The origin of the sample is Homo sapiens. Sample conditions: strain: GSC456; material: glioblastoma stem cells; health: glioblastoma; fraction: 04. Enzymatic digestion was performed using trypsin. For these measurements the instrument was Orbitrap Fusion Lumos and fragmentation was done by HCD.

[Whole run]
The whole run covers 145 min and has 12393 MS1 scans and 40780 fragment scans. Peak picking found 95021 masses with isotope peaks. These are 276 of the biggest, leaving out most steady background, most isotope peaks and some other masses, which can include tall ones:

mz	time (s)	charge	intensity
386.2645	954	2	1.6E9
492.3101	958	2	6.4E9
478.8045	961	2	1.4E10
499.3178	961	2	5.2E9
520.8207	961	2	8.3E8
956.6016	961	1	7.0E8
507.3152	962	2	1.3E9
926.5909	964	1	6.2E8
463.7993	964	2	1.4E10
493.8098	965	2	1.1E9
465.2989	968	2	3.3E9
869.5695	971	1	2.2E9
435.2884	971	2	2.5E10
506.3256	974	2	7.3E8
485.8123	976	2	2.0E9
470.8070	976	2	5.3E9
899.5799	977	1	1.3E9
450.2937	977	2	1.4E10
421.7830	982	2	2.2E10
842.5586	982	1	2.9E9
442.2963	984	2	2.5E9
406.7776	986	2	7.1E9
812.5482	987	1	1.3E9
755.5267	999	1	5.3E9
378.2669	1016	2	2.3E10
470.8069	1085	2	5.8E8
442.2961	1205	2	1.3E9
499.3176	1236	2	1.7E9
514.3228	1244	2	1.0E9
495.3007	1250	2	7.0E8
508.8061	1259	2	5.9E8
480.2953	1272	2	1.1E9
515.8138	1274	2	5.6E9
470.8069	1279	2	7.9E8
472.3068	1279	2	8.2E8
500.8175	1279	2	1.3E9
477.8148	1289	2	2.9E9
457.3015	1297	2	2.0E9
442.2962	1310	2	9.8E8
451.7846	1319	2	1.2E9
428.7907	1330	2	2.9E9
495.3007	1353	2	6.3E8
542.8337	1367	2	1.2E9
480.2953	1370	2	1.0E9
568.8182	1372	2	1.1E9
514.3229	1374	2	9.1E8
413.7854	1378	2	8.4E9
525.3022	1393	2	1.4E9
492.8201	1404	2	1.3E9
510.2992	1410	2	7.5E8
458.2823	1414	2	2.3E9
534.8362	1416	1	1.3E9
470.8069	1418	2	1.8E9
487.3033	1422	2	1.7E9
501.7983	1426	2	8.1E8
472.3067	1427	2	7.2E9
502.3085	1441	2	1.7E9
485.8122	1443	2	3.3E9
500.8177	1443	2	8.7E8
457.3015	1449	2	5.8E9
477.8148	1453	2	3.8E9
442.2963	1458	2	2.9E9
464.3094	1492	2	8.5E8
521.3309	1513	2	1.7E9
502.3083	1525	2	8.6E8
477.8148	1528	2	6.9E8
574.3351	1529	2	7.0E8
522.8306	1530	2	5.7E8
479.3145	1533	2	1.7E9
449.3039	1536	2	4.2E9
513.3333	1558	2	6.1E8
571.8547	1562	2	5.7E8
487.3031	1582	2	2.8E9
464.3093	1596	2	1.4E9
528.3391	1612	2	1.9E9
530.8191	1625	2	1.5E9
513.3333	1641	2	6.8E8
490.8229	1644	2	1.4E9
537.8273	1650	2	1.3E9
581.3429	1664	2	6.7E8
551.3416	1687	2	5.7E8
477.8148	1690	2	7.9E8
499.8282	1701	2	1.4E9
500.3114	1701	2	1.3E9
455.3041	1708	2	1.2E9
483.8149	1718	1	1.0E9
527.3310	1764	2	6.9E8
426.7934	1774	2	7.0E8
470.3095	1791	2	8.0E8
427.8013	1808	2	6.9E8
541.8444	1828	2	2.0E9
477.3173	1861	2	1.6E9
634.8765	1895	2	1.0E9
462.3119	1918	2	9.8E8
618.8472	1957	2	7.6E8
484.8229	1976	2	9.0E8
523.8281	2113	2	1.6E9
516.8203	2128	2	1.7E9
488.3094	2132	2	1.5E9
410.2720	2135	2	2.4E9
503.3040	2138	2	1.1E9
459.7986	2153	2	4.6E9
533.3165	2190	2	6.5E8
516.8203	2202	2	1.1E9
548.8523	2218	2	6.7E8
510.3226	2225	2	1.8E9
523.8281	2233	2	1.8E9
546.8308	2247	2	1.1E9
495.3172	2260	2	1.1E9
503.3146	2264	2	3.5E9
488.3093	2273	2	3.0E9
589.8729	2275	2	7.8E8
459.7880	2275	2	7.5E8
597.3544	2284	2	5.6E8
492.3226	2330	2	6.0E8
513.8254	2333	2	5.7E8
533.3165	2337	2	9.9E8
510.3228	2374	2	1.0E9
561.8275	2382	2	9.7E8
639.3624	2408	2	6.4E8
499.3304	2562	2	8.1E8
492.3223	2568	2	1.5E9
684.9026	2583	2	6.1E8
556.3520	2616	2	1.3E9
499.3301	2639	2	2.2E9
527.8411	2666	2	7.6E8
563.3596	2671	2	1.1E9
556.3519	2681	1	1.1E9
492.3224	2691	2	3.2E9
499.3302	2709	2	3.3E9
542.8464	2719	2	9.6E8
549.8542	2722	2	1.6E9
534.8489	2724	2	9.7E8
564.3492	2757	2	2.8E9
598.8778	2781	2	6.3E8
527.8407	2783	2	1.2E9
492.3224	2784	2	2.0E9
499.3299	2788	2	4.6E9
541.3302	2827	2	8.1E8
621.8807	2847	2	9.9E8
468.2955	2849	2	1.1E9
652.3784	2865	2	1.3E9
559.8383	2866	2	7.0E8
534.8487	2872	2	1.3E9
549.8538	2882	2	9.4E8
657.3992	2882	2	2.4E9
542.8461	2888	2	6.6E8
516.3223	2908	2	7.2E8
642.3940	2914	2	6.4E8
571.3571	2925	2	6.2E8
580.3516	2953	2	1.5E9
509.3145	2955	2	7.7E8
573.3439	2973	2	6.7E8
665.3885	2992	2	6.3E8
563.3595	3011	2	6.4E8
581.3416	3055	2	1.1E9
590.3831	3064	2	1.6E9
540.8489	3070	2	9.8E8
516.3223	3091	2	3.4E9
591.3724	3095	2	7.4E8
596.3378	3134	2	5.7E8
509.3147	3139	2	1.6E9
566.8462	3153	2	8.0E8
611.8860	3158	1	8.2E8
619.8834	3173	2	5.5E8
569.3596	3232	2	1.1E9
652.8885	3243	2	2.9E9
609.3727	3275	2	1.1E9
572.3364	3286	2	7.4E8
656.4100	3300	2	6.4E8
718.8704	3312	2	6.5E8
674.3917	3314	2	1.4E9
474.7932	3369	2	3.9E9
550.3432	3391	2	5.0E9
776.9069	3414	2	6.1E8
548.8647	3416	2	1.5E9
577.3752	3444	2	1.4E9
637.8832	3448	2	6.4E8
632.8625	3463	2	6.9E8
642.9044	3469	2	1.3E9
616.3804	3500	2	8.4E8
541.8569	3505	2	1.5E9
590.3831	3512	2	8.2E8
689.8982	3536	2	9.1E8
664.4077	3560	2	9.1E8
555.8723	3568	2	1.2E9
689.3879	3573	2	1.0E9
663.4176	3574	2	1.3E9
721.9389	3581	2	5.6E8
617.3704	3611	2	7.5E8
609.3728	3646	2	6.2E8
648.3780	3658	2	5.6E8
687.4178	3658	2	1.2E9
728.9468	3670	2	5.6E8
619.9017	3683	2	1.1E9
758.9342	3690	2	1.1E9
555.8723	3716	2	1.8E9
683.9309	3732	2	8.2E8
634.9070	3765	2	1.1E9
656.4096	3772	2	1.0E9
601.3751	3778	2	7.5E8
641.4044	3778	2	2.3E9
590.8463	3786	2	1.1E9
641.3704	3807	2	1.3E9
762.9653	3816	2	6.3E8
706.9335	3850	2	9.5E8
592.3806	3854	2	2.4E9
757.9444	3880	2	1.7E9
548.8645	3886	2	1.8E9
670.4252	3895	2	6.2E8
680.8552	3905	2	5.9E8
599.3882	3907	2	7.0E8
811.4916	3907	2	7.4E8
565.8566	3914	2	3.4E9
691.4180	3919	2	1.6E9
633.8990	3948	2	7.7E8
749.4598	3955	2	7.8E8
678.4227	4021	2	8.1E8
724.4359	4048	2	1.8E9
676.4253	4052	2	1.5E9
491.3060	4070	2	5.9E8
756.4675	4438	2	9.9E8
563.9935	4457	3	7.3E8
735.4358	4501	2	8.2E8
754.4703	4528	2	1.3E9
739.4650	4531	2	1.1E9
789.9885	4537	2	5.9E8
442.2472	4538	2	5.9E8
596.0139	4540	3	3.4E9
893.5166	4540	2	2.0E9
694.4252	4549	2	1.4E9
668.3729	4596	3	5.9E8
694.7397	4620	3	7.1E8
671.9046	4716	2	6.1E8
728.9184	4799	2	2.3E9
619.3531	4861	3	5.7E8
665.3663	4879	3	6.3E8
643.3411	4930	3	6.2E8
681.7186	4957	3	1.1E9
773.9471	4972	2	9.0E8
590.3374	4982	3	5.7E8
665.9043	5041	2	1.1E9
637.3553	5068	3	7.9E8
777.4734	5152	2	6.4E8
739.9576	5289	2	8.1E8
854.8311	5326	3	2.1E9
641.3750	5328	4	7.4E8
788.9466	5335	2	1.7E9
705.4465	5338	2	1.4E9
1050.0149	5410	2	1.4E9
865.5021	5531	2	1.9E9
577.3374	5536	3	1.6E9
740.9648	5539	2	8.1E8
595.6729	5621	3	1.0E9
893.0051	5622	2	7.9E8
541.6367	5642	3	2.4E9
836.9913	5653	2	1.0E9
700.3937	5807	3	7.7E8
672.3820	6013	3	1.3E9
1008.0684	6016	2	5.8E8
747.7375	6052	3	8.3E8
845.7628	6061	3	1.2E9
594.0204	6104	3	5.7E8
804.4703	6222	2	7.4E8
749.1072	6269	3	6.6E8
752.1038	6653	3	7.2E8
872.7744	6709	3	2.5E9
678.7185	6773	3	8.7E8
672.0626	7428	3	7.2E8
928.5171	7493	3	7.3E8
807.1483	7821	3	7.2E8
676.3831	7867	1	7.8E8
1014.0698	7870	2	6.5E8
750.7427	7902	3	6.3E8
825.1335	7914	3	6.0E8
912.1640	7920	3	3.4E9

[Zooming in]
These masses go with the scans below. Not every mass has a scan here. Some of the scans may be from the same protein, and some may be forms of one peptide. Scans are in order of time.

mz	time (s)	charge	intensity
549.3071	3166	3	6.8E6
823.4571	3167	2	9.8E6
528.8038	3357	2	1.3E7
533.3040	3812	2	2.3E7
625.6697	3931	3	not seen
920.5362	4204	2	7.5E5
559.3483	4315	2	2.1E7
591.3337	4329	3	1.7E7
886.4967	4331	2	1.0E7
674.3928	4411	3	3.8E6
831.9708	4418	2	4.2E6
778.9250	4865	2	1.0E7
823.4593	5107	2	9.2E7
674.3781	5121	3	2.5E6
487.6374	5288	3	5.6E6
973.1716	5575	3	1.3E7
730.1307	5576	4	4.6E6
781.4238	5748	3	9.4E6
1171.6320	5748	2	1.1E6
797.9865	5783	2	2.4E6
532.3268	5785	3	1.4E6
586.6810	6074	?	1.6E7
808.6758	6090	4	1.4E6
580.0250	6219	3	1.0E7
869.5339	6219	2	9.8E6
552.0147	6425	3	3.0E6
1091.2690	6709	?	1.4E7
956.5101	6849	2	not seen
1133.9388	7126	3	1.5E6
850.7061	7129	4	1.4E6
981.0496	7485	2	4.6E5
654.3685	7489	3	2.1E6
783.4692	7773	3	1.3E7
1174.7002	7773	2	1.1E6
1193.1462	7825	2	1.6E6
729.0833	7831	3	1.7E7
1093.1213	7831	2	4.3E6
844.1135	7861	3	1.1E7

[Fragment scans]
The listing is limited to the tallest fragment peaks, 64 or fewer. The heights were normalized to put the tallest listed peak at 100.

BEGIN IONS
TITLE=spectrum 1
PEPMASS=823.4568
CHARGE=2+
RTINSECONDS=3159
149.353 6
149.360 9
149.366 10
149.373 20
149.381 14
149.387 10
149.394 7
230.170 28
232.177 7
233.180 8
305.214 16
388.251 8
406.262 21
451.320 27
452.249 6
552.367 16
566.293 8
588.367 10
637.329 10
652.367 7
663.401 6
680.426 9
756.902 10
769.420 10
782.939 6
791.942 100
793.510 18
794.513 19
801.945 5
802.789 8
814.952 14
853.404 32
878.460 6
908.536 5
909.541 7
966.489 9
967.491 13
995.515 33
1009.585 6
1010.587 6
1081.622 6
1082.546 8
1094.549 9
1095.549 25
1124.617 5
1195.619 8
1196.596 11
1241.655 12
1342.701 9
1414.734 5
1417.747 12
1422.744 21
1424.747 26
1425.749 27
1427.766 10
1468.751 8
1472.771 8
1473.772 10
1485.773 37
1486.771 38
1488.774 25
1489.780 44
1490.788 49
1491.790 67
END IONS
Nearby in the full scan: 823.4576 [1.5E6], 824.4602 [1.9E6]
Annotated peaks: 305.21 [whole tag] | 388.25 [y4-H2O 2+] | 406.26 [b1] | 451.32 [y1] | 552.37 [y2] | 566.29 [b2] | 637.33 [b3] | 663.40 [y3-NH3] | 680.43 [y3] | 793.51 [y4] | 794.51 [y4 13C] | 853.40 [b5] | 908.54 [y5] | 966.49 [b6] | 1009.59 [y6] | 1010.59 [y6 13C] | 1094.55 [b7]
Suggested sequence: [TMTpro]-TC[Carbamidomethyl]ATDLQTK[TMTpro]
Probability: 0.99
From: 3'(2'),5'-bisphosphate nucleotidase 1 (BPNT1, O95861)

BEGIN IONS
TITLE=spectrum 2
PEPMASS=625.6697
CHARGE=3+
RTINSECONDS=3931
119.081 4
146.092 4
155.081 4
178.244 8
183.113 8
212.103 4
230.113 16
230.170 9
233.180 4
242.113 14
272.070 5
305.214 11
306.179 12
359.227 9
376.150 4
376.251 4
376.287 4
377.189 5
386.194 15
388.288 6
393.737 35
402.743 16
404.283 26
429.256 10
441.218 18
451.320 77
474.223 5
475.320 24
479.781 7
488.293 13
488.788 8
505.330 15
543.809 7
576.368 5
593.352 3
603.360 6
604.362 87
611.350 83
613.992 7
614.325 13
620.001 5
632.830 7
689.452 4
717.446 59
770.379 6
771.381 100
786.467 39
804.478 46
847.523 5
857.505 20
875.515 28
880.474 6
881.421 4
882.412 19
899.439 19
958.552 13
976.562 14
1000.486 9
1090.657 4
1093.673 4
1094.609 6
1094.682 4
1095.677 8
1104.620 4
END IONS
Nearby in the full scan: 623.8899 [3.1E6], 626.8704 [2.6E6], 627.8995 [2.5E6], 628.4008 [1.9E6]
Annotated peaks: 212.10 [int TQ-H2O] | 230.11 [int TQ] | 305.21 [whole tag] | 306.18 [y2 2+] | 376.29 [a1] | 386.19 [y3 2+] | 404.28 [b1] | 451.32 [y1] | 475.32 [b2] | 576.37 [a3] | 604.36 [b3] | 611.35 [y2] | 620.00 [prec-NH3 3+] | 689.45 [a4] | 717.45 [b4] | 771.38 [y3] | 786.47 [b5-H2O] | 804.48 [b5] | 847.52 [a6] | 857.51 [b6-H2O] | 875.52 [b6] | 882.41 [y4-NH3] | 899.44 [y4] | 958.55 [b7-H2O] | 976.56 [b7] | 1000.49 [y5] | 1104.62 [b8]
Suggested sequence: [TMTpro]-VAELSATQC[Carbamidomethyl]C[Carbamidomethyl]K[TMTpro]
Probability: 0.99
From: DDB1- and CUL4-associated factor 8 (DCAF8, Q5TAQ9)

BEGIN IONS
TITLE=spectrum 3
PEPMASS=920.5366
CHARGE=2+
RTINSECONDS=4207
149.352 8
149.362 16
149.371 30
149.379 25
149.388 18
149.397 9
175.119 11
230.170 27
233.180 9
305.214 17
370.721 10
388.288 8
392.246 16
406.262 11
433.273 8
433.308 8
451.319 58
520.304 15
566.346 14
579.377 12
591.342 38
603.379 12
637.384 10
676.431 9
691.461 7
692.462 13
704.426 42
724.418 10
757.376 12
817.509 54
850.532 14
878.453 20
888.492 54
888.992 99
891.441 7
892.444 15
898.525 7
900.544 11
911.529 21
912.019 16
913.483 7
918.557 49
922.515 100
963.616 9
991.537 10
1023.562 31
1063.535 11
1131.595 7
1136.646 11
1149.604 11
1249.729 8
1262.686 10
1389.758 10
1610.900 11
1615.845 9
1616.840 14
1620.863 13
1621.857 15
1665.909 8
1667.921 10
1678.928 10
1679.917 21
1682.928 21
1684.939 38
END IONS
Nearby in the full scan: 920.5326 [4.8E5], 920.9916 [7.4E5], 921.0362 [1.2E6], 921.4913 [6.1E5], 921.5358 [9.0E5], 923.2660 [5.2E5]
Annotated peaks: 305.21 [whole tag] | 392.25 [b1] | 433.31 [y1-H2O] | 451.32 [y1] | 520.30 [b2] | 566.35 [y2] | 591.34 [b3] | 637.38 [y3] | 676.43 [a4] | 704.43 [b4] | 724.42 [y4] | 817.51 [b5] | 900.54 [b6-H2O] | 911.53 [prec-H2O 2+] | 912.02 [prec-NH3 2+] | 918.56 [b6] | 922.52 [y6] | 1023.56 [y7] | 1136.65 [y8] | 1249.73 [y9] | 1389.76 [b11]
Suggested sequence: [TMTpro]-SQALLTPTSADK[TMTpro]
Probability: 0.99
From: 2-hydroxyacyl-CoA lyase 2 (ILVBL, A1L0T0)

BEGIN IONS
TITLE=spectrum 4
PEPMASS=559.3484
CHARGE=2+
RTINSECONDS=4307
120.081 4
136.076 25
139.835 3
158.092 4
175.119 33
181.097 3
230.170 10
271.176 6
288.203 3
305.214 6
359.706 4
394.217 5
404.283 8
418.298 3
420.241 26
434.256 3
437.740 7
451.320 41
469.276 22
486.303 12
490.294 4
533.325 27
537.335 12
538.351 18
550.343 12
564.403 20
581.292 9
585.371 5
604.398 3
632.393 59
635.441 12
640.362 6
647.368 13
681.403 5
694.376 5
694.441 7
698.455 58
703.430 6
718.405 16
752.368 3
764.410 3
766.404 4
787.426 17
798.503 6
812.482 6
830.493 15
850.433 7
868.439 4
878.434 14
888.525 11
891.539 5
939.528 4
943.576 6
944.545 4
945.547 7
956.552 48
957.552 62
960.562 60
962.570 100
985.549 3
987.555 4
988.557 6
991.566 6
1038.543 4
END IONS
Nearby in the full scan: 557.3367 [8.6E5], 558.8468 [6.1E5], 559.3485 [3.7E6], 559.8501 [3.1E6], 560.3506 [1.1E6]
Annotated peaks: 158.09 [y1-NH3] | 175.12 [y1] | 271.18 [y2-NH3] | 288.20 [y2] | 305.21 [whole tag] | 420.24 [b1] | 469.28 [y4-NH3] | 486.30 [y4] | 533.33 [b2] | 550.34 [prec-H2O 2+] | 585.37 [y5] | 604.40 [a3] | 632.39 [b3] | 698.46 [y6] | 812.48 [b5-H2O] | 830.49 [b5] | 943.58 [b6]
Suggested sequence: [TMTpro]-DIVPTLR
Probability: 0.90
From: 2-hydroxyacyl-CoA lyase 2 (ILVBL, A1L0T0)

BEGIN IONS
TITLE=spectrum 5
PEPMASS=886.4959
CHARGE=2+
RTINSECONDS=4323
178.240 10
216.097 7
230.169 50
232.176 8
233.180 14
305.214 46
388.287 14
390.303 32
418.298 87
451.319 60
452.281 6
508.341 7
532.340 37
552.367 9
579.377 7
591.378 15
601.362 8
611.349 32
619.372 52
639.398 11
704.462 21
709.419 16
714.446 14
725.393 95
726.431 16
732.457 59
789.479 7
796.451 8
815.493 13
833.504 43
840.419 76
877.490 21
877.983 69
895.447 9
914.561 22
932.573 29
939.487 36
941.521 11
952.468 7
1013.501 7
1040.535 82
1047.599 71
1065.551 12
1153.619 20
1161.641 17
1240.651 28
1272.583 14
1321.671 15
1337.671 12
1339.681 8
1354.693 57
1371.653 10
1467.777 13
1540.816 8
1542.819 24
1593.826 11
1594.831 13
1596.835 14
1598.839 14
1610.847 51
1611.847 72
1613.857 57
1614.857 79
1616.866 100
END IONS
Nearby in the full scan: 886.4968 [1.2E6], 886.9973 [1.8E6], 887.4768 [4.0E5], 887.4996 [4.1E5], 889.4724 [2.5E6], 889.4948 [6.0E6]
Annotated peaks: 305.21 [whole tag] | 390.30 [a1] | 418.30 [b1] | 451.32 [y1] | 532.34 [b2] | 591.38 [a3] | 601.36 [b3-H2O] | 611.35 [y2] | 619.37 [b3] | 704.46 [a4] | 714.45 [b4-H2O] | 725.39 [y3] | 732.46 [b4] | 815.49 [b5-H2O] | 833.50 [b5] | 840.42 [y4] | 877.49 [prec-H2O 2+] | 877.98 [prec-NH3 2+] | 914.56 [b6-H2O] | 932.57 [b6] | 939.49 [y5] | 1040.54 [y6] | 1047.60 [b7] | 1153.62 [y7] | 1161.64 [b8] | 1240.65 [y8] | 1321.67 [b9] | 1337.67 [y9-NH3] | 1354.69 [y9]
Suggested sequence: [TMTpro]-INSITVDNC[Carbamidomethyl]K[TMTpro]
Probability: 0.99
From: Adenylyl cyclase-associated protein 1 (CAP1, Q01518)

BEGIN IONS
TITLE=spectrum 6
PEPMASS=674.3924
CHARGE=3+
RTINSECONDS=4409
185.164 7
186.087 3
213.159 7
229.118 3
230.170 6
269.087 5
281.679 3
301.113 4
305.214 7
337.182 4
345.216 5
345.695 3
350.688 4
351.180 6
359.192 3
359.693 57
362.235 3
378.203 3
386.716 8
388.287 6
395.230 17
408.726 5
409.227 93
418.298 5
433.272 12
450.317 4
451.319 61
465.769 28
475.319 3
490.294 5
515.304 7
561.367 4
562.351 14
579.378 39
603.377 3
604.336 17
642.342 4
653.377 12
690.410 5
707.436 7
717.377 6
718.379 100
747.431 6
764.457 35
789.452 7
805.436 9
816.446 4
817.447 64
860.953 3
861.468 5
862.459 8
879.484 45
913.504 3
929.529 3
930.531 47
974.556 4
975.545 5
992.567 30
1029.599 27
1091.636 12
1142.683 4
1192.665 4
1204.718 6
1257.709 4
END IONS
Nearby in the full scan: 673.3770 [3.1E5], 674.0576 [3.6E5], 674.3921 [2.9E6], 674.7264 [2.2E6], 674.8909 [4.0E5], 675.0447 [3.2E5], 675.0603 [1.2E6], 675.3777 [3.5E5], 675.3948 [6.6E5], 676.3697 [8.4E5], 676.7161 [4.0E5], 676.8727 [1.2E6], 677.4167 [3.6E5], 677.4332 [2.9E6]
Annotated peaks: 185.16 [int VL-CO] | 186.09 [int GQ] | 213.16 [int VL] | 229.12 [int ID] | 281.68 [y2-NH3 2+] | 301.11 [int DGQ] | 305.21 [whole tag] | 362.24 [b1] | 433.27 [b2] | 451.32 [y1] | 490.29 [b3] | 561.37 [y2-H2O] | 562.35 [y2-NH3] | 579.38 [y2] | 604.34 [b4] | 690.41 [y3-NH3] | 707.44 [y3] | 718.38 [b5] | 747.43 [y4-NH3] | 764.46 [y4] | 789.45 [a6] | 817.45 [b6] | 861.47 [y5-H2O] | 862.46 [y5-NH3] | 879.48 [y5] | 913.50 [b7-NH3] | 930.53 [b7] | 974.56 [y6-H2O] | 975.55 [y6-NH3] | 992.57 [y6] | 1029.60 [b8] | 1091.64 [y7] | 1142.68 [b9] | 1204.72 [y8] | 1257.71 [b10]
Suggested sequence: [TMTpro]-GAGNNVLVIDGQQK[TMTpro]
Probability: 0.99
From: Zinc finger MYM-type protein 2 (ZMYM2, Q9UBW7)

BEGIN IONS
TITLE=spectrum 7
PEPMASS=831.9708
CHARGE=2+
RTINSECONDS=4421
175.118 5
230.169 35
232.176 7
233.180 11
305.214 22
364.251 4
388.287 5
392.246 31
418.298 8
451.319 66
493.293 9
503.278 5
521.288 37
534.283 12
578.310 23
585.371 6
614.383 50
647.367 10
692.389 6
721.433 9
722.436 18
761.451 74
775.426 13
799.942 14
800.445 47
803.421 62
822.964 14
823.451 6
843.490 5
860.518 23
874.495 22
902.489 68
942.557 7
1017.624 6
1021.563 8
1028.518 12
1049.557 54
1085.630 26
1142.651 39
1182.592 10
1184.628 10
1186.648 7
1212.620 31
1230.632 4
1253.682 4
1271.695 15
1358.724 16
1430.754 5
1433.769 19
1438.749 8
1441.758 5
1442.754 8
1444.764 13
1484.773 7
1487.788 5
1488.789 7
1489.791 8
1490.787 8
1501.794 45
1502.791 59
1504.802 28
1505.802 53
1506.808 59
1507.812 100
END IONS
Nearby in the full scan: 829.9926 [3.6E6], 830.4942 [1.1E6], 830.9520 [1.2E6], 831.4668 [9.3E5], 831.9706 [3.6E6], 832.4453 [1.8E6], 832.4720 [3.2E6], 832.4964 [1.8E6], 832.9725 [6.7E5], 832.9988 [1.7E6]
Annotated peaks: 305.21 [whole tag] | 364.25 [a1] | 392.25 [b1] | 451.32 [y1] | 493.29 [a2] | 503.28 [b2-H2O] | 521.29 [b2] | 578.31 [b3] | 614.38 [y2] | 761.45 [y3] | 775.43 [a5] | 803.42 [b5] | 822.96 [prec-H2O 2+] | 823.45 [prec-NH3 2+] | 843.49 [y4-NH3] | 860.52 [y4] | 874.50 [a6] | 902.49 [b6] | 1021.56 [a7] | 1049.56 [b7] | 1085.63 [y6] | 1142.65 [y7] | 1184.63 [a8] | 1212.62 [b8] | 1253.68 [y8-H2O] | 1271.70 [y8]
Suggested sequence: [TMTpro]-SEGPQVFYK[TMTpro]
Probability: 0.99
From: Mitochondrial thiamine pyrophosphate carrier (SLC25A19, Q9HC21)

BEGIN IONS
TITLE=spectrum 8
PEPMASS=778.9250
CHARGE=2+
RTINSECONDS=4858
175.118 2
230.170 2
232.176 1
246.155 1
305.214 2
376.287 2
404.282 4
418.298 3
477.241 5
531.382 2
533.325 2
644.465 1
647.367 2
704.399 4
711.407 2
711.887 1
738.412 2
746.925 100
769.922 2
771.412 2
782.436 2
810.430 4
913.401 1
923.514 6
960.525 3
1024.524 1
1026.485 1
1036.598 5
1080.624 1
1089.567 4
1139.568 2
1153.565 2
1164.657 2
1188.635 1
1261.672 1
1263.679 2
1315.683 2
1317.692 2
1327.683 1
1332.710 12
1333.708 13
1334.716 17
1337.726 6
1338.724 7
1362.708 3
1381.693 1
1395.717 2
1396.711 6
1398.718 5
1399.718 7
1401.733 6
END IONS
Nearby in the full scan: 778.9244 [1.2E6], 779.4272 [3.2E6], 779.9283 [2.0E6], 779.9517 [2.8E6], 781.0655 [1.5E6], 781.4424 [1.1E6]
Annotated peaks: 175.12 [y1] | 246.16 [y2] | 305.21 [whole tag] | 376.29 [a1] | 404.28 [b1] | 533.33 [b2] | 647.37 [b3] | 746.93 [prec-CH4SO 2+] | 769.92 [prec-H2O 2+] | 782.44 [a4] | 810.43 [b4] | 923.51 [b5] | 960.53 [y8-CH4SO] | 1024.52 [y8] | 1036.60 [b6] | 1089.57 [y9-CH4SO] | 1153.57 [y9] | 1164.66 [b7]
Suggested sequence: [TMTpro]-VENYLIQM[Oxidation]AR
Probability: 0.90
From: Programmed cell death protein 5 (PDCD5, O14737)

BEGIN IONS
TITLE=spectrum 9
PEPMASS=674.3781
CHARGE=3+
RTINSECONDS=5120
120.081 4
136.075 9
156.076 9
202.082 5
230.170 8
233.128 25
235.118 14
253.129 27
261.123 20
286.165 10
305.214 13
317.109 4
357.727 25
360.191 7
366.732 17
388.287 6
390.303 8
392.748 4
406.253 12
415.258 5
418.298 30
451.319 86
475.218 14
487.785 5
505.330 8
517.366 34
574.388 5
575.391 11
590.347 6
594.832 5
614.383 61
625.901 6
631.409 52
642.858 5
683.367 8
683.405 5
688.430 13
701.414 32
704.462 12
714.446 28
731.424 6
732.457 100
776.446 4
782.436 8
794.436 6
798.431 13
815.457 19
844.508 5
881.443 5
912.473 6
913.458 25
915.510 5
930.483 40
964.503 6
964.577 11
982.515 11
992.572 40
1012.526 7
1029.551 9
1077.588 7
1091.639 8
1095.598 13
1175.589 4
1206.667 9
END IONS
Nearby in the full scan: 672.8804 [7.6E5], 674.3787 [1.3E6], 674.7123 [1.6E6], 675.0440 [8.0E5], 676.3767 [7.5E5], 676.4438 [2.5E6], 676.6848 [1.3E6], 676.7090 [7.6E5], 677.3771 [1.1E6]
Annotated peaks: 136.08 [imm Y] | 202.08 [int NS] | 233.13 [int PY-CO] | 261.12 [int PY] | 305.21 [whole tag] | 317.11 [int DNS] | 360.19 [int PYV] | 390.30 [a1] | 418.30 [b1] | 451.32 [y1] | 475.22 [int PYVD] | 517.37 [b2] | 614.38 [y2] | 631.41 [b3] | 683.41 [y3-H2O] | 701.41 [y3] | 704.46 [a4] | 714.45 [b4-H2O] | 732.46 [b4] | 798.43 [y4-NH3] | 815.46 [y4] | 912.47 [y5-H2O] | 913.46 [y5-NH3] | 930.48 [y5] | 964.58 [a6] | 992.57 [b6] | 1012.53 [y6-NH3] | 1029.55 [y6] | 1091.64 [b7] | 1175.59 [y7-NH3] | 1206.67 [b8]
Suggested sequence: [TMTpro]-LVNTPYVDNSYK[TMTpro]
Probability: 0.99
From: Serine beta-lactamase-like protein LACTB, mitochondrial (LACTB, P83111)

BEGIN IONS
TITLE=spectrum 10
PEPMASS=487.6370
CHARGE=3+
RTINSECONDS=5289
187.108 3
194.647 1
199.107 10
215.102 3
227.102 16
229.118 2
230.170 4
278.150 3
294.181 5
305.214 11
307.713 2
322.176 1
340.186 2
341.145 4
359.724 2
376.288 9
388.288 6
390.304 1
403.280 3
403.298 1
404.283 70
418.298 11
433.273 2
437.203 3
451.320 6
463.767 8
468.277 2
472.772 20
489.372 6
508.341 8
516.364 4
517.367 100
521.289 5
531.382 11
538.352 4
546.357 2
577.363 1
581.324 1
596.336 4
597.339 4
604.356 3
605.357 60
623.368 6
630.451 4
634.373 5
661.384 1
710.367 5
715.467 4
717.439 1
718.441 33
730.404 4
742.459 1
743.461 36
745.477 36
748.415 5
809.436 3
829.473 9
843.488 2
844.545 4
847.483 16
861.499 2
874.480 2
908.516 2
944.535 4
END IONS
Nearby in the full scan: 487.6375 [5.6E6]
Annotated peaks: -
Suggested sequence: unassigned

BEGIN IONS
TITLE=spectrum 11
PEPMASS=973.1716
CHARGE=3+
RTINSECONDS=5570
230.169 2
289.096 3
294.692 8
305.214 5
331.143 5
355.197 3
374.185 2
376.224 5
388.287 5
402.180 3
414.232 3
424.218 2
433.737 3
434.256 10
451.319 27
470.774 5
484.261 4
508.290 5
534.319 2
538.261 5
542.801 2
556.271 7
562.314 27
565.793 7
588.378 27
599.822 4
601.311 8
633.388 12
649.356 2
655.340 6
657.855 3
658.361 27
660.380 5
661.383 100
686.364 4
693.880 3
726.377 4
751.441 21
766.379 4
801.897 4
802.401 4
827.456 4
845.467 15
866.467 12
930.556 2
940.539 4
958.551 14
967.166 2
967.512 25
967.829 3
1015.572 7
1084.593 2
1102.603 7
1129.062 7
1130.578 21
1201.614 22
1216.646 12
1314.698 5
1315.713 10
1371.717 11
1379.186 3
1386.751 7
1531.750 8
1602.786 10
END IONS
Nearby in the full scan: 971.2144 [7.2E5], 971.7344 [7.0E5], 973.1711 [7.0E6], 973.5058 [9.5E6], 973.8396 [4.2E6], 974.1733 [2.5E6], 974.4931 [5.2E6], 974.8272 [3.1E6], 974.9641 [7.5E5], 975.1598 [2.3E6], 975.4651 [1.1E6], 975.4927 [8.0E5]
Annotated peaks: 289.10 [int AC[Carbamidomethyl]G] | 294.69 [y2 2+] | 305.21 [whole tag] | 331.14 [int VAC[Carbamidomethyl]] | 355.20 [int PSLG] | 376.22 [y3 2+] | 402.18 [int AC[Carbamidomethyl]GL] | 433.74 [y4 2+] | 434.26 [b1] | 451.32 [y1] | 484.26 [y5 2+] | 534.32 [a2] | 556.27 [int PSLGSN] | 562.31 [b2] | 565.79 [y6 2+] | 588.38 [y2] | 601.31 [y7 2+] | 633.39 [a3] | 657.86 [y8 2+] | 661.38 [b3] | 686.36 [y9 2+] | 751.44 [y3] | 766.38 [y10 2+] | 801.90 [y11 2+] | 802.40 [y11 2+ 13C] | 827.46 [b5-H2O] | 845.47 [b5] | 866.47 [y4] | 930.56 [a6] | 940.54 [b6-H2O] | 958.55 [b6] | 967.17 [prec-H2O 3+] | 967.51 [y5] | 1015.57 [b7] | 1084.59 [b8-H2O] | 1102.60 [b8] | 1129.06 [y18 2+] | 1130.58 [y6] | 1201.61 [y7] | 1216.65 [b9] | 1314.70 [y8] | 1315.71 [b10] | 1371.72 [y9] | 1386.75 [b11] | 1531.75 [y10] | 1602.79 [y11]
Suggested sequence: [TMTpro]-EQVPSLGSNVAC[Carbamidomethyl]GLAYTDYHK[TMTpro]
Probability: 0.99
From: 2-hydroxyacyl-CoA lyase 2 (ILVBL, A1L0T0)

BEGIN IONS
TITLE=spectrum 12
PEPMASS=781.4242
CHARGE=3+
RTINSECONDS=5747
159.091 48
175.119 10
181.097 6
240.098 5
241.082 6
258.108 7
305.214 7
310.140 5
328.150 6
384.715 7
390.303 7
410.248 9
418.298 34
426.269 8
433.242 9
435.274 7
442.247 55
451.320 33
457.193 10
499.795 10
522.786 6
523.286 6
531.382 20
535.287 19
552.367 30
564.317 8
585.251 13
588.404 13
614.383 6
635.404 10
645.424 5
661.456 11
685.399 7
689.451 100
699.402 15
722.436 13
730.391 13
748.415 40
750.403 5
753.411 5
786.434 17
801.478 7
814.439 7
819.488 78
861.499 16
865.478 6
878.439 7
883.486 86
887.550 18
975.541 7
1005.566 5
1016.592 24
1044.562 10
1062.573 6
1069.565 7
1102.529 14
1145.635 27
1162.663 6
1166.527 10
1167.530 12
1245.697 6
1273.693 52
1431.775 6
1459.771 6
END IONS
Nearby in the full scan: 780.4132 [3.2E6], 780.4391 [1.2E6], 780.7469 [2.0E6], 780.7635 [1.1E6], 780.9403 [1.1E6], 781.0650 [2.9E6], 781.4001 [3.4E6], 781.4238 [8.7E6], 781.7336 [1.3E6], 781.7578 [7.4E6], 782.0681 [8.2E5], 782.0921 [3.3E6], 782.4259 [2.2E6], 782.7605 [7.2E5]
Annotated peaks: 159.09 [imm W] | 240.10 [int EQ-H2O] | 258.11 [int EQ] | 305.21 [whole tag] | 310.14 [int PTE-H2O] | 328.15 [int PTE] | 384.72 [y4-H2O 2+] | 390.30 [a1] | 410.25 [y5-CH4SO 2+] | 418.30 [b1] | 433.24 [y5-H2O 2+] | 442.25 [y5 2+] | 451.32 [y1] | 457.19 [int PTEE] | 531.38 [b2] | 535.29 [y6 2+] | 552.37 [y2] | 585.25 [int PTEEQ] | 588.40 [b3] | 635.40 [y3-CH4SO] | 661.46 [a4] | 689.45 [b4] | 699.40 [y3] | 722.44 [y4-CH4SO] | 786.43 [y4] | 819.49 [y5-CH4SO] | 865.48 [y5-H2O] | 883.49 [y5] | 887.55 [b6] | 1005.57 [y6-CH4SO] | 1016.59 [b7] | 1069.57 [y6] | 1145.64 [b8] | 1245.70 [a9] | 1273.69 [b9] | 1431.78 [a10] | 1459.77 [b10]
Suggested sequence: [TMTpro]-LLGTPTEEQWPSM[Oxidation]TK[TMTpro]
Probability: 0.99
From: Cyclin-dependent kinase 5 (CDK5, Q00535)

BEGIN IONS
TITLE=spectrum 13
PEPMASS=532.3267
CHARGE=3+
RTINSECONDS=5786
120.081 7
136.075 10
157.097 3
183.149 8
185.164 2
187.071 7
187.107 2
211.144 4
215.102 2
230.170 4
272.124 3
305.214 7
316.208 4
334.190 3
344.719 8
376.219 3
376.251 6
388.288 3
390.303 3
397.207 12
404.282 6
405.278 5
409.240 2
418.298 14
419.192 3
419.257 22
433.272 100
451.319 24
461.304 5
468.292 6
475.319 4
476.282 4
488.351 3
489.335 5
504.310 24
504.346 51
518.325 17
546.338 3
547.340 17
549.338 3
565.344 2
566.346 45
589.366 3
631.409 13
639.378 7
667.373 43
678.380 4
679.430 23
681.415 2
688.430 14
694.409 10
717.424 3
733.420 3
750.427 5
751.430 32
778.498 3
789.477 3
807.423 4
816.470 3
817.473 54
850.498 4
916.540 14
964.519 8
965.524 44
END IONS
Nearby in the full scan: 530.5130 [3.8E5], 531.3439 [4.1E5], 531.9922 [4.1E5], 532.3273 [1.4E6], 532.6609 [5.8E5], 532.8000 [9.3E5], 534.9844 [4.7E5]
Annotated peaks: 305.21 [whole tag] | 404.28 [b1] | 451.32 [y1] | 518.33 [b2] | 566.35 [y2] | 631.41 [b3] | 679.43 [y3] | 688.43 [b4] | 778.50 [y4] | 789.48 [a5] | 817.47 [b5] | 916.54 [b6]
Suggested sequence: [TMTpro]-VNIGEVLDK[TMTpro]
Probability: 0.99
From: Serine/threonine-protein kinase PRP4 homolog (PRP4K, Q13523)

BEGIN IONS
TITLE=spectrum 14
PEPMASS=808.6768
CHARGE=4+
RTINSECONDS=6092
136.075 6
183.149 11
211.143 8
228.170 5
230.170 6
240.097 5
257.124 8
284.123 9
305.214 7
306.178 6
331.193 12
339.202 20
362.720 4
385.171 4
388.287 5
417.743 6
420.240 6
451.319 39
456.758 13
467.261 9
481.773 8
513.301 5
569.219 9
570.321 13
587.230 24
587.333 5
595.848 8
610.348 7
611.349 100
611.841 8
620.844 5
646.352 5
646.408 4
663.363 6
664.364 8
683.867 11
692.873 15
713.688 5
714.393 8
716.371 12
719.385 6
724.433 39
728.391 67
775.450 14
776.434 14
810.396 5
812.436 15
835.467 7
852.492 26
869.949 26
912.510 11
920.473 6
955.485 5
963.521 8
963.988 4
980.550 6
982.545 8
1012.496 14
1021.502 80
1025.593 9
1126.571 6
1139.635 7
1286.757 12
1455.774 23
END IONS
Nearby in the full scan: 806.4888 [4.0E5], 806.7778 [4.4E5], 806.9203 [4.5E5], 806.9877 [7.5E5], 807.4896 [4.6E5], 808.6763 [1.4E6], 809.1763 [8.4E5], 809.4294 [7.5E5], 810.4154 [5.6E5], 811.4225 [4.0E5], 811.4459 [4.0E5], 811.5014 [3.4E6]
Annotated peaks: 183.15 [int PL-CO] | 211.14 [int PL] | 257.12 [int QQ] | 284.12 [int PAD] | 305.21 [whole tag] | 306.18 [y2 2+] | 339.20 [int PLQ] | 362.72 [y3 2+] | 385.17 [int PADT] | 420.24 [b1] | 451.32 [y1] | 456.76 [b5 2+] | 467.26 [int PLQQ] | 513.30 [b6 2+] | 570.32 [b7 2+] | 587.23 [int PADTSD] | 587.33 [y7-NH3 2+] | 595.85 [y7 2+] | 611.35 [y2] | 611.84 [b8-H2O 2+] | 620.84 [b8 2+] | 646.41 [b3] | 664.36 [b9 2+] | 683.87 [b10-H2O 2+] | 692.87 [b10 2+] | 719.39 [b11-H2O 2+] | 724.43 [y3] | 728.39 [b11 2+] | 775.45 [b4] | 812.44 [b13 2+] | 835.47 [y4-NH3] | 852.49 [y4] | 869.95 [b14 2+] | 912.51 [b5] | 920.47 [b15 2+] | 963.52 [y5-NH3] | 963.99 [b16 2+] | 980.55 [y5] | 1012.50 [b17-H2O 2+] | 1021.50 [b17 2+] | 1025.59 [b6] | 1126.57 [b19 2+] | 1139.64 [b7] | 1455.77 [b11]
Suggested sequence: [TMTpro]-DIIEHLNTSGAPADTSDPLQQIC[Carbamidomethyl]K[TMTpro]
Probability: 0.99
From: Nuclear pore glycoprotein p62 (NUP62, P37198)

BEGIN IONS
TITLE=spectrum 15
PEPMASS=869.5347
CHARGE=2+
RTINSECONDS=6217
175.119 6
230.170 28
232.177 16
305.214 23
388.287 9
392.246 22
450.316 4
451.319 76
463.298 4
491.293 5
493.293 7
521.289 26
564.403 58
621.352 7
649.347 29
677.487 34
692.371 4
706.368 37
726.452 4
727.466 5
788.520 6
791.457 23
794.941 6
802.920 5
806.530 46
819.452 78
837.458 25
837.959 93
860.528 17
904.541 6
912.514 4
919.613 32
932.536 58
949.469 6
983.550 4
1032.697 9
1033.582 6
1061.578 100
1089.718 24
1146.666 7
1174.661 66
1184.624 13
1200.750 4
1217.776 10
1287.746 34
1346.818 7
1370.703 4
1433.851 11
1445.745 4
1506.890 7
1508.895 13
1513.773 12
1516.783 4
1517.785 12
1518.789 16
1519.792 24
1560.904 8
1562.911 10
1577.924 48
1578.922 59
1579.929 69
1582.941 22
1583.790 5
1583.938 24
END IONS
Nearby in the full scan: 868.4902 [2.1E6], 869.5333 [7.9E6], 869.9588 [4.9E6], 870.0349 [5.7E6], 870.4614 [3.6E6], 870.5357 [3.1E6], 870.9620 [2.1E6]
Annotated peaks: 305.21 [whole tag] | 392.25 [b1] | 451.32 [y1] | 493.29 [a2] | 521.29 [b2] | 564.40 [y2] | 621.35 [a3] | 649.35 [b3] | 677.49 [y3] | 706.37 [b4] | 788.52 [y4-H2O] | 791.46 [a5] | 806.53 [y4] | 819.45 [b5] | 860.53 [prec-H2O 2+] | 904.54 [a6] | 919.61 [y5] | 932.54 [b6] | 1032.70 [y6] | 1033.58 [a7] | 1061.58 [b7] | 1089.72 [y7] | 1146.67 [a8] | 1174.66 [b8] | 1200.75 [y8-NH3] | 1217.78 [y8] | 1287.75 [b9] | 1346.82 [y9]
Suggested sequence: [TMTpro]-SEQGLIEILK[TMTpro]
Probability: 0.99
From: Programmed cell death protein 5 (PDCD5, O14737)

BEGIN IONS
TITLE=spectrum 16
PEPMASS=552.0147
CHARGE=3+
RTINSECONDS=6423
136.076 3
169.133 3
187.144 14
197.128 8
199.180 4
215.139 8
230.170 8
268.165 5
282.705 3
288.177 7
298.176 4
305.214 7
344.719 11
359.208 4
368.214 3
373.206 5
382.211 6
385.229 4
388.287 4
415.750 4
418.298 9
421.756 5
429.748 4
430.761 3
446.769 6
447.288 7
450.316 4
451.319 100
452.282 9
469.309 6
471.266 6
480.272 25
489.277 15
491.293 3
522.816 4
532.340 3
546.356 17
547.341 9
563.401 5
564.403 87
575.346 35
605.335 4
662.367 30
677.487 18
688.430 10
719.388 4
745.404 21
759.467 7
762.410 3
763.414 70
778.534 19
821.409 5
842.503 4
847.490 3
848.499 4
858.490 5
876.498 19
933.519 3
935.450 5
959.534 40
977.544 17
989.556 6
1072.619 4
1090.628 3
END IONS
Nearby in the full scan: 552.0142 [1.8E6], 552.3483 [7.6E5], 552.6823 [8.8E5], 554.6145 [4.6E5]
Annotated peaks: 187.14 [int TI-CO] | 197.13 [int TI-H2O] | 215.14 [int TI] | 282.71 [y2 2+] | 305.21 [whole tag] | 418.30 [b1] | 451.32 [y1] | 547.34 [b2] | 564.40 [y2] | 662.37 [b3] | 677.49 [y3] | 745.40 [b4-H2O] | 763.41 [b4] | 778.53 [y4] | 848.50 [a5] | 858.49 [b5-H2O] | 876.50 [b5] | 959.53 [b6-H2O] | 977.54 [b6] | 1072.62 [b7-H2O] | 1090.63 [b7]
Suggested sequence: [TMTpro]-LEDTITLIK[TMTpro]
Probability: 0.99
From: Protein arginine N-methyltransferase 3 (PRMT3, O60678)

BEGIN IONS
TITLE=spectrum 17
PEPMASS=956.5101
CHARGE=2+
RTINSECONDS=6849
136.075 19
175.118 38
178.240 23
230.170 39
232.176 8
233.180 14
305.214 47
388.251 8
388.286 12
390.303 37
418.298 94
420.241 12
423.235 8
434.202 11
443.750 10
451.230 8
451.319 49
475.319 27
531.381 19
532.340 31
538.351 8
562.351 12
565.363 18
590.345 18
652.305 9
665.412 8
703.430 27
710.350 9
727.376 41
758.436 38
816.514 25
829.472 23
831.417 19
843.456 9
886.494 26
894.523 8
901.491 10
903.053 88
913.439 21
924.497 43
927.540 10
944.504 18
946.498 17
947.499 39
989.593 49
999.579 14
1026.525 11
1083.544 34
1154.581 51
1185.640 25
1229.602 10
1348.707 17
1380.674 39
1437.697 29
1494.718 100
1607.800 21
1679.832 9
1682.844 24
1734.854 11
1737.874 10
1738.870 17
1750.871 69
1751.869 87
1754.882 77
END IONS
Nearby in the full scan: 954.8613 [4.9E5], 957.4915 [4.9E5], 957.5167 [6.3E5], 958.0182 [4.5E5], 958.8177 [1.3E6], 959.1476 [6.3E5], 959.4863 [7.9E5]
Annotated peaks: 136.08 [imm Y] | 175.12 [y1] | 305.21 [whole tag] | 390.30 [a1] | 418.30 [b1] | 434.20 [y3-NH3] | 451.23 [y3] | 475.32 [b2] | 532.34 [b3] | 710.35 [y5-NH3] | 727.38 [y5] | 758.44 [b5] | 829.47 [b6] | 886.49 [b7] | 913.44 [y7] | 947.50 [prec-H2O 2+] | 999.58 [b8] | 1026.53 [y8] | 1083.54 [y9] | 1154.58 [y10] | 1185.64 [b10] | 1348.71 [b11] | 1380.67 [y12] | 1437.70 [y13] | 1494.72 [y14]
Suggested sequence: [TMTpro]-LGGPEAGLGEYLFER
Probability: 0.99
From: Ferritin light chain (FTL, P02792)
Probably mixed in: [TMTpro]-YSEFLPSM[Oxidation]QSAQGLITQVDK[TMTpro], 3+, precursor 956.18. Ions: 451.32 [y1] | 665.41 [y3] | 831.42 [b4] | 894.52 [y5] | 944.50 [b5]

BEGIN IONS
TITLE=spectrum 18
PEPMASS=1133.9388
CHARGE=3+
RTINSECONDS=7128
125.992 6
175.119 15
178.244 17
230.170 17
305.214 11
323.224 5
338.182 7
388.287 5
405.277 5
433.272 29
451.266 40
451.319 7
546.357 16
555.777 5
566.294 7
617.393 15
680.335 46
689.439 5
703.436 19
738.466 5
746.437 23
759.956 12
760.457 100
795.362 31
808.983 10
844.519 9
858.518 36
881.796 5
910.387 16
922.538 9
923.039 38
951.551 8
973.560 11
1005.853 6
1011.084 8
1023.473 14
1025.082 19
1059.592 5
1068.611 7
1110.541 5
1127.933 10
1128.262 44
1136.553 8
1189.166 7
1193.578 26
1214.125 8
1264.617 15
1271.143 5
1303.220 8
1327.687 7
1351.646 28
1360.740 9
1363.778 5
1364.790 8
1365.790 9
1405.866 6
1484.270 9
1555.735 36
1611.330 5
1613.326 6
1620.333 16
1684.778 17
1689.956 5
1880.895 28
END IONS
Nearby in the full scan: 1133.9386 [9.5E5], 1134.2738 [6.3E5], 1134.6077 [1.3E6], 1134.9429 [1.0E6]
Annotated peaks: 175.12 [y1] | 305.21 [whole tag] | 338.18 [y2] | 405.28 [a1] | 433.27 [b1] | 451.27 [y3] | 546.36 [b2] | 566.29 [y4] | 617.39 [b3] | 680.34 [y5] | 703.44 [b7 2+] | 746.44 [b4] | 760.46 [b8 2+] | 795.36 [y6] | 808.98 [b9 2+] | 858.52 [b10 2+] | 910.39 [y7] | 923.04 [b11 2+] | 951.55 [b12 2+] | 973.56 [b6] | 1023.47 [y8] | 1025.08 [b13 2+] | 1059.59 [b14-H2O 2+] | 1127.93 [prec-H2O 3+] | 1128.26 [prec-NH3 3+] | 1136.55 [y9] | 1189.17 [b17 2+] | 1193.58 [y10] | 1214.13 [y19 2+] | 1264.62 [y11] | 1271.14 [y20 2+] | 1303.22 [b19 2+] | 1327.69 [y21 2+] | 1351.65 [y12] | 1360.74 [b20 2+] | 1405.87 [b7] | 1484.27 [y24 2+] | 1555.74 [y14] | 1684.78 [y15] | 1880.90 [y17]
Suggested sequence: [TMTpro]-QLAELNK[TMTpro]NPVEGFSAGLIDDNDLYR
Probability: 0.99
From: Ubiquitin-conjugating enzyme E2 G1 (UBE2G1, P62253)

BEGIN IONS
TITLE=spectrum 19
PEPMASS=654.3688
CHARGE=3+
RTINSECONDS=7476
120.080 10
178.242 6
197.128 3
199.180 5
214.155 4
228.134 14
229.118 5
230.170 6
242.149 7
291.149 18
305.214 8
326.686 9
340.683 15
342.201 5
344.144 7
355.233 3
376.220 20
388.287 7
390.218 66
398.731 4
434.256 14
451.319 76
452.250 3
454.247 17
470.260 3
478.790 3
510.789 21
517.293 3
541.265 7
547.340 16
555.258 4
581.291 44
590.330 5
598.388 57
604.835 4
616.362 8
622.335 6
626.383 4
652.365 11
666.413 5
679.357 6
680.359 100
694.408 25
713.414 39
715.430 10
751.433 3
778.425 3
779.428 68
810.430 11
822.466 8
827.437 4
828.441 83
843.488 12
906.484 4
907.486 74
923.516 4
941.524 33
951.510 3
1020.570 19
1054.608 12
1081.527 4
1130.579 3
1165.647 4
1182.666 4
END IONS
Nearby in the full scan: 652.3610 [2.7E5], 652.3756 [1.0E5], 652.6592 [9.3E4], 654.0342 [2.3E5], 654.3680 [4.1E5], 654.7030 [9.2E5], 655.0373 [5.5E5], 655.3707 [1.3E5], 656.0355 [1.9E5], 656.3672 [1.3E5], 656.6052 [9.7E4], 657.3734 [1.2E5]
Annotated peaks: 120.08 [imm F] | 214.16 [int QL-CO] | 228.13 [int VQ] | 229.12 [int LD] | 242.15 [int QL] | 305.21 [whole tag] | 342.20 [int LLD] | 344.14 [int LDD] | 355.23 [int QLL] | 434.26 [b1] | 451.32 [y1] | 470.26 [int QLLD] | 517.29 [b2-CH4SO] | 581.29 [b2] | 598.39 [y2] | 616.36 [b3-CH4SO] | 652.37 [a3] | 680.36 [b3] | 713.41 [y3] | 715.43 [b4-CH4SO] | 751.43 [a4] | 779.43 [b4] | 810.43 [y4-H2O] | 828.44 [y4] | 843.49 [b5-CH4SO] | 907.49 [b5] | 923.52 [y5-H2O] | 941.52 [y5] | 1020.57 [b6] | 1054.61 [y6] | 1165.65 [y7-NH3] | 1182.67 [y7]
Suggested sequence: [TMTpro]-EM[Oxidation]VVQLLDDFK[TMTpro]
Probability: 0.99
From: SRSF protein kinase 1 (SRPK1, Q96SB4)

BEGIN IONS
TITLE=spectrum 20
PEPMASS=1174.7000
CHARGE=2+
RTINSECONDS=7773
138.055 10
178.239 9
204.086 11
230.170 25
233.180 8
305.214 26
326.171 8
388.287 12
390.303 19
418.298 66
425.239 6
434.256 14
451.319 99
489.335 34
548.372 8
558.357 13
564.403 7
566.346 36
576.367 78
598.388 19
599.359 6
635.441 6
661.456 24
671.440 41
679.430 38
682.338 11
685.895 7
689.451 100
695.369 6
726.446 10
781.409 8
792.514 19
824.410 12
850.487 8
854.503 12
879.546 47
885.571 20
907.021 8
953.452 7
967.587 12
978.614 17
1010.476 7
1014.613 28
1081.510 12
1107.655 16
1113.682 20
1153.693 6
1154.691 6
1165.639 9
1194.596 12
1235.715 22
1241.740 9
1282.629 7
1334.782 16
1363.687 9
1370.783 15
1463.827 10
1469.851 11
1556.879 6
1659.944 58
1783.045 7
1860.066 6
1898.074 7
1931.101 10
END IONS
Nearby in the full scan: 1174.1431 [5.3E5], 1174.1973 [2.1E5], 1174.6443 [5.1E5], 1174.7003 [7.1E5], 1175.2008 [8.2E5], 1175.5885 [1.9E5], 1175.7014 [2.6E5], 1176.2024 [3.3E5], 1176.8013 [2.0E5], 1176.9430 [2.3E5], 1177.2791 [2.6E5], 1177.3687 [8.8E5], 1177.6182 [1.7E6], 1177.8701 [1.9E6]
Annotated peaks: 305.21 [whole tag] | 326.17 [int PVE] | 390.30 [a1] | 418.30 [b1] | 425.24 [int PVEV] | 451.32 [y1] | 489.34 [b2] | 548.37 [a3] | 558.36 [b3-H2O] | 566.35 [y2] | 576.37 [b3] | 661.46 [a4] | 671.44 [b4-H2O] | 679.43 [y3] | 682.34 [int PVEVQE] | 689.45 [b4] | 792.51 [y4] | 879.55 [y5] | 885.57 [b6] | 978.61 [y6] | 1014.61 [b7] | 1107.66 [y7] | 1113.68 [b8] | 1235.72 [y8] | 1241.74 [b9] | 1334.78 [y9] | 1370.78 [b10] | 1463.83 [y10] | 1469.85 [b11] | 1556.88 [b12] | 1659.94 [y12] | 1783.05 [b14] | 1860.07 [y14] | 1898.07 [b15] | 1931.10 [y15]
Suggested sequence: [TMTpro]-IASLPVEVQEVSLLDK[TMTpro]
Probability: 0.99
From: Regulation of nuclear pre-mRNA domain-containing protein 1A (RPRD1A, Q96P16)
Probably mixed in: [TMTpro]-EFNEEGALSVLQQFK[TMTpro], 2+, precursor 1174.14. Ions: 598.39 [y2] | 695.37 [b3] | 726.45 [y3] | 824.41 [b4] | 854.50 [y4] | 953.45 [b5] | 967.59 [y5] | 1010.48 [b6] | 1081.51 [b7] | 1153.69 [y7] | 1194.60 [b8]

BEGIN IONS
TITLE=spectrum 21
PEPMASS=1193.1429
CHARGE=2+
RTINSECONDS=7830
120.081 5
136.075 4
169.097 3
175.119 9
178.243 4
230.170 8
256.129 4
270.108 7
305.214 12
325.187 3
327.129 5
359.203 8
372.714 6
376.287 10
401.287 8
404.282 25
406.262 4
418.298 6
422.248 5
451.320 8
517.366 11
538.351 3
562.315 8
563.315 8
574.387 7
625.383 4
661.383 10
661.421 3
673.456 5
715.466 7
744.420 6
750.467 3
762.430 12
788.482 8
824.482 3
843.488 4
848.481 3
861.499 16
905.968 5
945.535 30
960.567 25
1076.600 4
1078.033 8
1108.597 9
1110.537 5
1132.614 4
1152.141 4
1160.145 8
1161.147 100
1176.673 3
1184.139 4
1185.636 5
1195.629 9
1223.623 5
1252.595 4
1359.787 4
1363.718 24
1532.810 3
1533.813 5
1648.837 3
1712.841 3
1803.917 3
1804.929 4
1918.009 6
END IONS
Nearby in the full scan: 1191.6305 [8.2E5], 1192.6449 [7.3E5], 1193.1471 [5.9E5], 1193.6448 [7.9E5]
Annotated peaks: 136.08 [imm Y] | 175.12 [y1] | 305.21 [whole tag] | 376.29 [a1] | 401.29 [y3] | 404.28 [b1] | 517.37 [b2] | 574.39 [b3] | 673.46 [b4] | 788.48 [b5] | 1132.61 [b8] | 1803.92 [y16-CH4SO] | 1804.93 [y16-CH4SO 13C]
Suggested sequence: [TMTpro]-VLGVDQSEILYQ[Deamidated]AM[Oxidation]DIIR at M+1
Probability: 0.40
Alternatives: [TMTpro]-VLGVDQSEILYQAM[Oxidation]DIIR at M+2 (0.20); [TMTpro]-VLGVDQ[Deamidated]SEILYQAM[Oxidation]DIIR at M+1 (0.05)
From: Protein arginine N-methyltransferase 3 (PRMT3, O60678), if the peptide is right

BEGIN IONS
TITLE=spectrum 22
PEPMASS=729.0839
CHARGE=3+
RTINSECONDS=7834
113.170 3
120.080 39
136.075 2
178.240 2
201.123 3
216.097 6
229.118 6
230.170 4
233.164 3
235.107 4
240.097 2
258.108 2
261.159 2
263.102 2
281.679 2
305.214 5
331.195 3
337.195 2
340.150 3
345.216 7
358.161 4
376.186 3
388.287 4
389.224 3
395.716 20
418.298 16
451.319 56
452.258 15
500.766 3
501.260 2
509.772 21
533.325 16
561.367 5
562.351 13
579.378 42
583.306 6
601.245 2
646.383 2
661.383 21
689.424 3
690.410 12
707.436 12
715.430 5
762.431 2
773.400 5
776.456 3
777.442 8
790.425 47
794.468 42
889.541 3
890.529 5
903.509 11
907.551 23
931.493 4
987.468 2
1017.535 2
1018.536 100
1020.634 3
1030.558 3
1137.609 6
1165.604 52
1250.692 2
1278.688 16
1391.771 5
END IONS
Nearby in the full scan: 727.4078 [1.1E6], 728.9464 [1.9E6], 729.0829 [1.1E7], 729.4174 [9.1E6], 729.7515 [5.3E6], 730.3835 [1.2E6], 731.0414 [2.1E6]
Annotated peaks: 120.08 [imm F] | 201.12 [int LS] | 216.10 [int SQ] | 229.12 [int LD] | 233.16 [int FI-CO] | 235.11 [int DF-CO] | 240.10 [int QE-H2O] | 258.11 [int QE] | 261.16 [int FI] | 263.10 [int DF] | 281.68 [y2-NH3 2+] | 305.21 [whole tag] | 340.15 [int ELD-H2O] | 358.16 [int ELD] | 376.19 [int LDF] | 389.22 [y4-NH3 2+] | 418.30 [b1] | 451.32 [y1] | 533.33 [b2] | 561.37 [y2-H2O] | 562.35 [y2-NH3] | 579.38 [y2] | 661.38 [b3] | 689.42 [y3-H2O] | 690.41 [y3-NH3] | 707.44 [y3] | 762.43 [a4] | 773.40 [b4-NH3] | 776.46 [y4-H2O] | 777.44 [y4-NH3] | 790.43 [b4] | 794.47 [y4] | 889.54 [y5-H2O] | 890.53 [y5-NH3] | 903.51 [b5] | 907.55 [y5] | 1018.54 [b6] | 1020.63 [y6] | 1137.61 [a7] | 1165.60 [b7] | 1250.69 [a8] | 1278.69 [b8] | 1391.77 [b9]
Suggested sequence: [TMTpro]-LDQELDFILSQQK[TMTpro]
Probability: 0.99
From: Nuclear pore glycoprotein p62 (NUP62, P37198)

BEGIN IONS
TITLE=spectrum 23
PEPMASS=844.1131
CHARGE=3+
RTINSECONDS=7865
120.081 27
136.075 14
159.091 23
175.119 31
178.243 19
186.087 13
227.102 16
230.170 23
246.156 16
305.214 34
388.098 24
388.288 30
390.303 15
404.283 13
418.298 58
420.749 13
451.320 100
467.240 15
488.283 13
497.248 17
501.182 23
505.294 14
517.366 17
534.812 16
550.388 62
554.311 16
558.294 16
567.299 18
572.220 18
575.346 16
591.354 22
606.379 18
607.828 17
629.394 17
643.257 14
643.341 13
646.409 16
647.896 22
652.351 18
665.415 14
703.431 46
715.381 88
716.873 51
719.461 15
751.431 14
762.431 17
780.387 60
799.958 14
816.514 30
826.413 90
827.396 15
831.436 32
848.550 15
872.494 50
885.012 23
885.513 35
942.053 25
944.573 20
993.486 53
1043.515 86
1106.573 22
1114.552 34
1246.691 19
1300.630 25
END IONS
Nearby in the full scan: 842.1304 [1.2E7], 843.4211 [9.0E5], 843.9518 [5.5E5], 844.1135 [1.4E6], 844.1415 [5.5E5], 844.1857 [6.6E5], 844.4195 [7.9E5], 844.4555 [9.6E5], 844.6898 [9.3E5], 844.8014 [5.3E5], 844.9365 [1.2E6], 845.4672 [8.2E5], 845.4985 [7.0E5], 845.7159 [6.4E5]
Annotated peaks: 159.09 [imm W] | 175.12 [y1] | 305.21 [whole tag] | 390.30 [a1] | 418.30 [b1] | 517.37 [b2] | 646.41 [b3] | 703.43 [b4] | 816.51 [b5] | 831.44 [y6] | 944.57 [b6] | 1043.52 [y8] | 1114.55 [y9] | 1300.63 [y10]
Suggested sequence: [TMTpro]-LVEGLQGQTWAPDWVEELR
Probability: 0.99
From: 2-hydroxyacyl-CoA lyase 2 (ILVBL, A1L0T0)

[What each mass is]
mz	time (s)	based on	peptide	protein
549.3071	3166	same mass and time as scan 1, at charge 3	[TMTpro]-TC[Carbamidomethyl]ATDLQTK[TMTpro]	BPNT1
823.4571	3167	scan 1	[TMTpro]-TC[Carbamidomethyl]ATDLQTK[TMTpro]	BPNT1
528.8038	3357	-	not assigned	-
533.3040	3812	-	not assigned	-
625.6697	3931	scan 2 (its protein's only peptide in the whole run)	[TMTpro]-VAELSATQC[Carbamidomethyl]C[Carbamidomethyl]K[TMTpro]	DCAF8 (rests on one peptide)
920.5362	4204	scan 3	[TMTpro]-SQALLTPTSADK[TMTpro]	ILVBL
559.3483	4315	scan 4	[TMTpro]-DIVPTLR	ILVBL
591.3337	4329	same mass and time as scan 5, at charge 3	[TMTpro]-INSITVDNC[Carbamidomethyl]K[TMTpro]	CAP1
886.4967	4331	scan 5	[TMTpro]-INSITVDNC[Carbamidomethyl]K[TMTpro]	CAP1
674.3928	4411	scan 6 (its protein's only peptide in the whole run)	[TMTpro]-GAGNNVLVIDGQQK[TMTpro]	ZMYM2 (rests on one peptide)
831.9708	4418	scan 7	[TMTpro]-SEGPQVFYK[TMTpro]	SLC25A19
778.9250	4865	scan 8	[TMTpro]-VENYLIQM[Oxidation]AR	PDCD5
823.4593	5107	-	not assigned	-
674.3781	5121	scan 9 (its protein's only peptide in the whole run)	[TMTpro]-LVNTPYVDNSYK[TMTpro]	LACTB (rests on one peptide)
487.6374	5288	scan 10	not assigned	-
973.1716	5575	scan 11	[TMTpro]-EQVPSLGSNVAC[Carbamidomethyl]GLAYTDYHK[TMTpro]	ILVBL
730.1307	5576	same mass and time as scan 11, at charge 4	[TMTpro]-EQVPSLGSNVAC[Carbamidomethyl]GLAYTDYHK[TMTpro]	ILVBL
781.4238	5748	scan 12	[TMTpro]-LLGTPTEEQWPSM[Oxidation]TK[TMTpro]	CDK5
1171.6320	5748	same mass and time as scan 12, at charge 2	[TMTpro]-LLGTPTEEQWPSM[Oxidation]TK[TMTpro]	CDK5
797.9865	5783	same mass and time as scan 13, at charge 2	[TMTpro]-VNIGEVLDK[TMTpro]	PRP4K
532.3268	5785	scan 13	[TMTpro]-VNIGEVLDK[TMTpro]	PRP4K
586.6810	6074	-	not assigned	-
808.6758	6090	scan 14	[TMTpro]-DIIEHLNTSGAPADTSDPLQQIC[Carbamidomethyl]K[TMTpro]	NUP62
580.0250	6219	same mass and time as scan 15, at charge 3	[TMTpro]-SEQGLIEILK[TMTpro]	PDCD5
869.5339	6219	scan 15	[TMTpro]-SEQGLIEILK[TMTpro]	PDCD5
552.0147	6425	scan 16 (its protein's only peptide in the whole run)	[TMTpro]-LEDTITLIK[TMTpro]	PRMT3 (rests on one peptide)
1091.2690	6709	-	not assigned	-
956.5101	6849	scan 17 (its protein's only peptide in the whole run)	[TMTpro]-LGGPEAGLGEYLFER	FTL (rests on one peptide)
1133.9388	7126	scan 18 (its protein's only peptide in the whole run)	[TMTpro]-QLAELNK[TMTpro]NPVEGFSAGLIDDNDLYR	UBE2G1 (rests on one peptide)
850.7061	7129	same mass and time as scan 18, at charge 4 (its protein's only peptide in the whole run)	[TMTpro]-QLAELNK[TMTpro]NPVEGFSAGLIDDNDLYR	UBE2G1 (rests on one peptide)
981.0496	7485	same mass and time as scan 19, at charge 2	[TMTpro]-EM[Oxidation]VVQLLDDFK[TMTpro]	SRPK1
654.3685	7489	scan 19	[TMTpro]-EM[Oxidation]VVQLLDDFK[TMTpro]	SRPK1
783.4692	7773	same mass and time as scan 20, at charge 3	[TMTpro]-IASLPVEVQEVSLLDK[TMTpro]	RPRD1A
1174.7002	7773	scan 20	[TMTpro]-IASLPVEVQEVSLLDK[TMTpro]	RPRD1A
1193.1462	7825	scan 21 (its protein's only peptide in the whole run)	[TMTpro]-VLGVDQSEILYQ[Deamidated]AM[Oxidation]DIIR at M+1 (only a guess)	PRMT3, if the peptide is right (rests on one peptide)
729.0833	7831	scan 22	[TMTpro]-LDQELDFILSQQK[TMTpro]	NUP62
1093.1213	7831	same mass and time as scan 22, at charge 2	[TMTpro]-LDQELDFILSQQK[TMTpro]	NUP62
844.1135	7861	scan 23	[TMTpro]-LVEGLQGQTWAPDWVEELR	ILVBL

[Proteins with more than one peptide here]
- Scans 3, 4, 11 and 23: 4 peptides of 2-hydroxyacyl-CoA lyase 2 (ILVBL, A1L0T0). These scans cover residues 184-190, 292-303, 405-423 and 557-577 of its 632 residues.
- Scans 8 and 15: 2 peptides of Programmed cell death protein 5 (PDCD5, O14737). These scans cover residues 70-79 and 88-97 of its 125 residues.
- Scans 14 and 22: 2 peptides of Nuclear pore glycoprotein p62 (NUP62, P37198). These scans cover residues 389-401 and 453-476 of its 522 residues.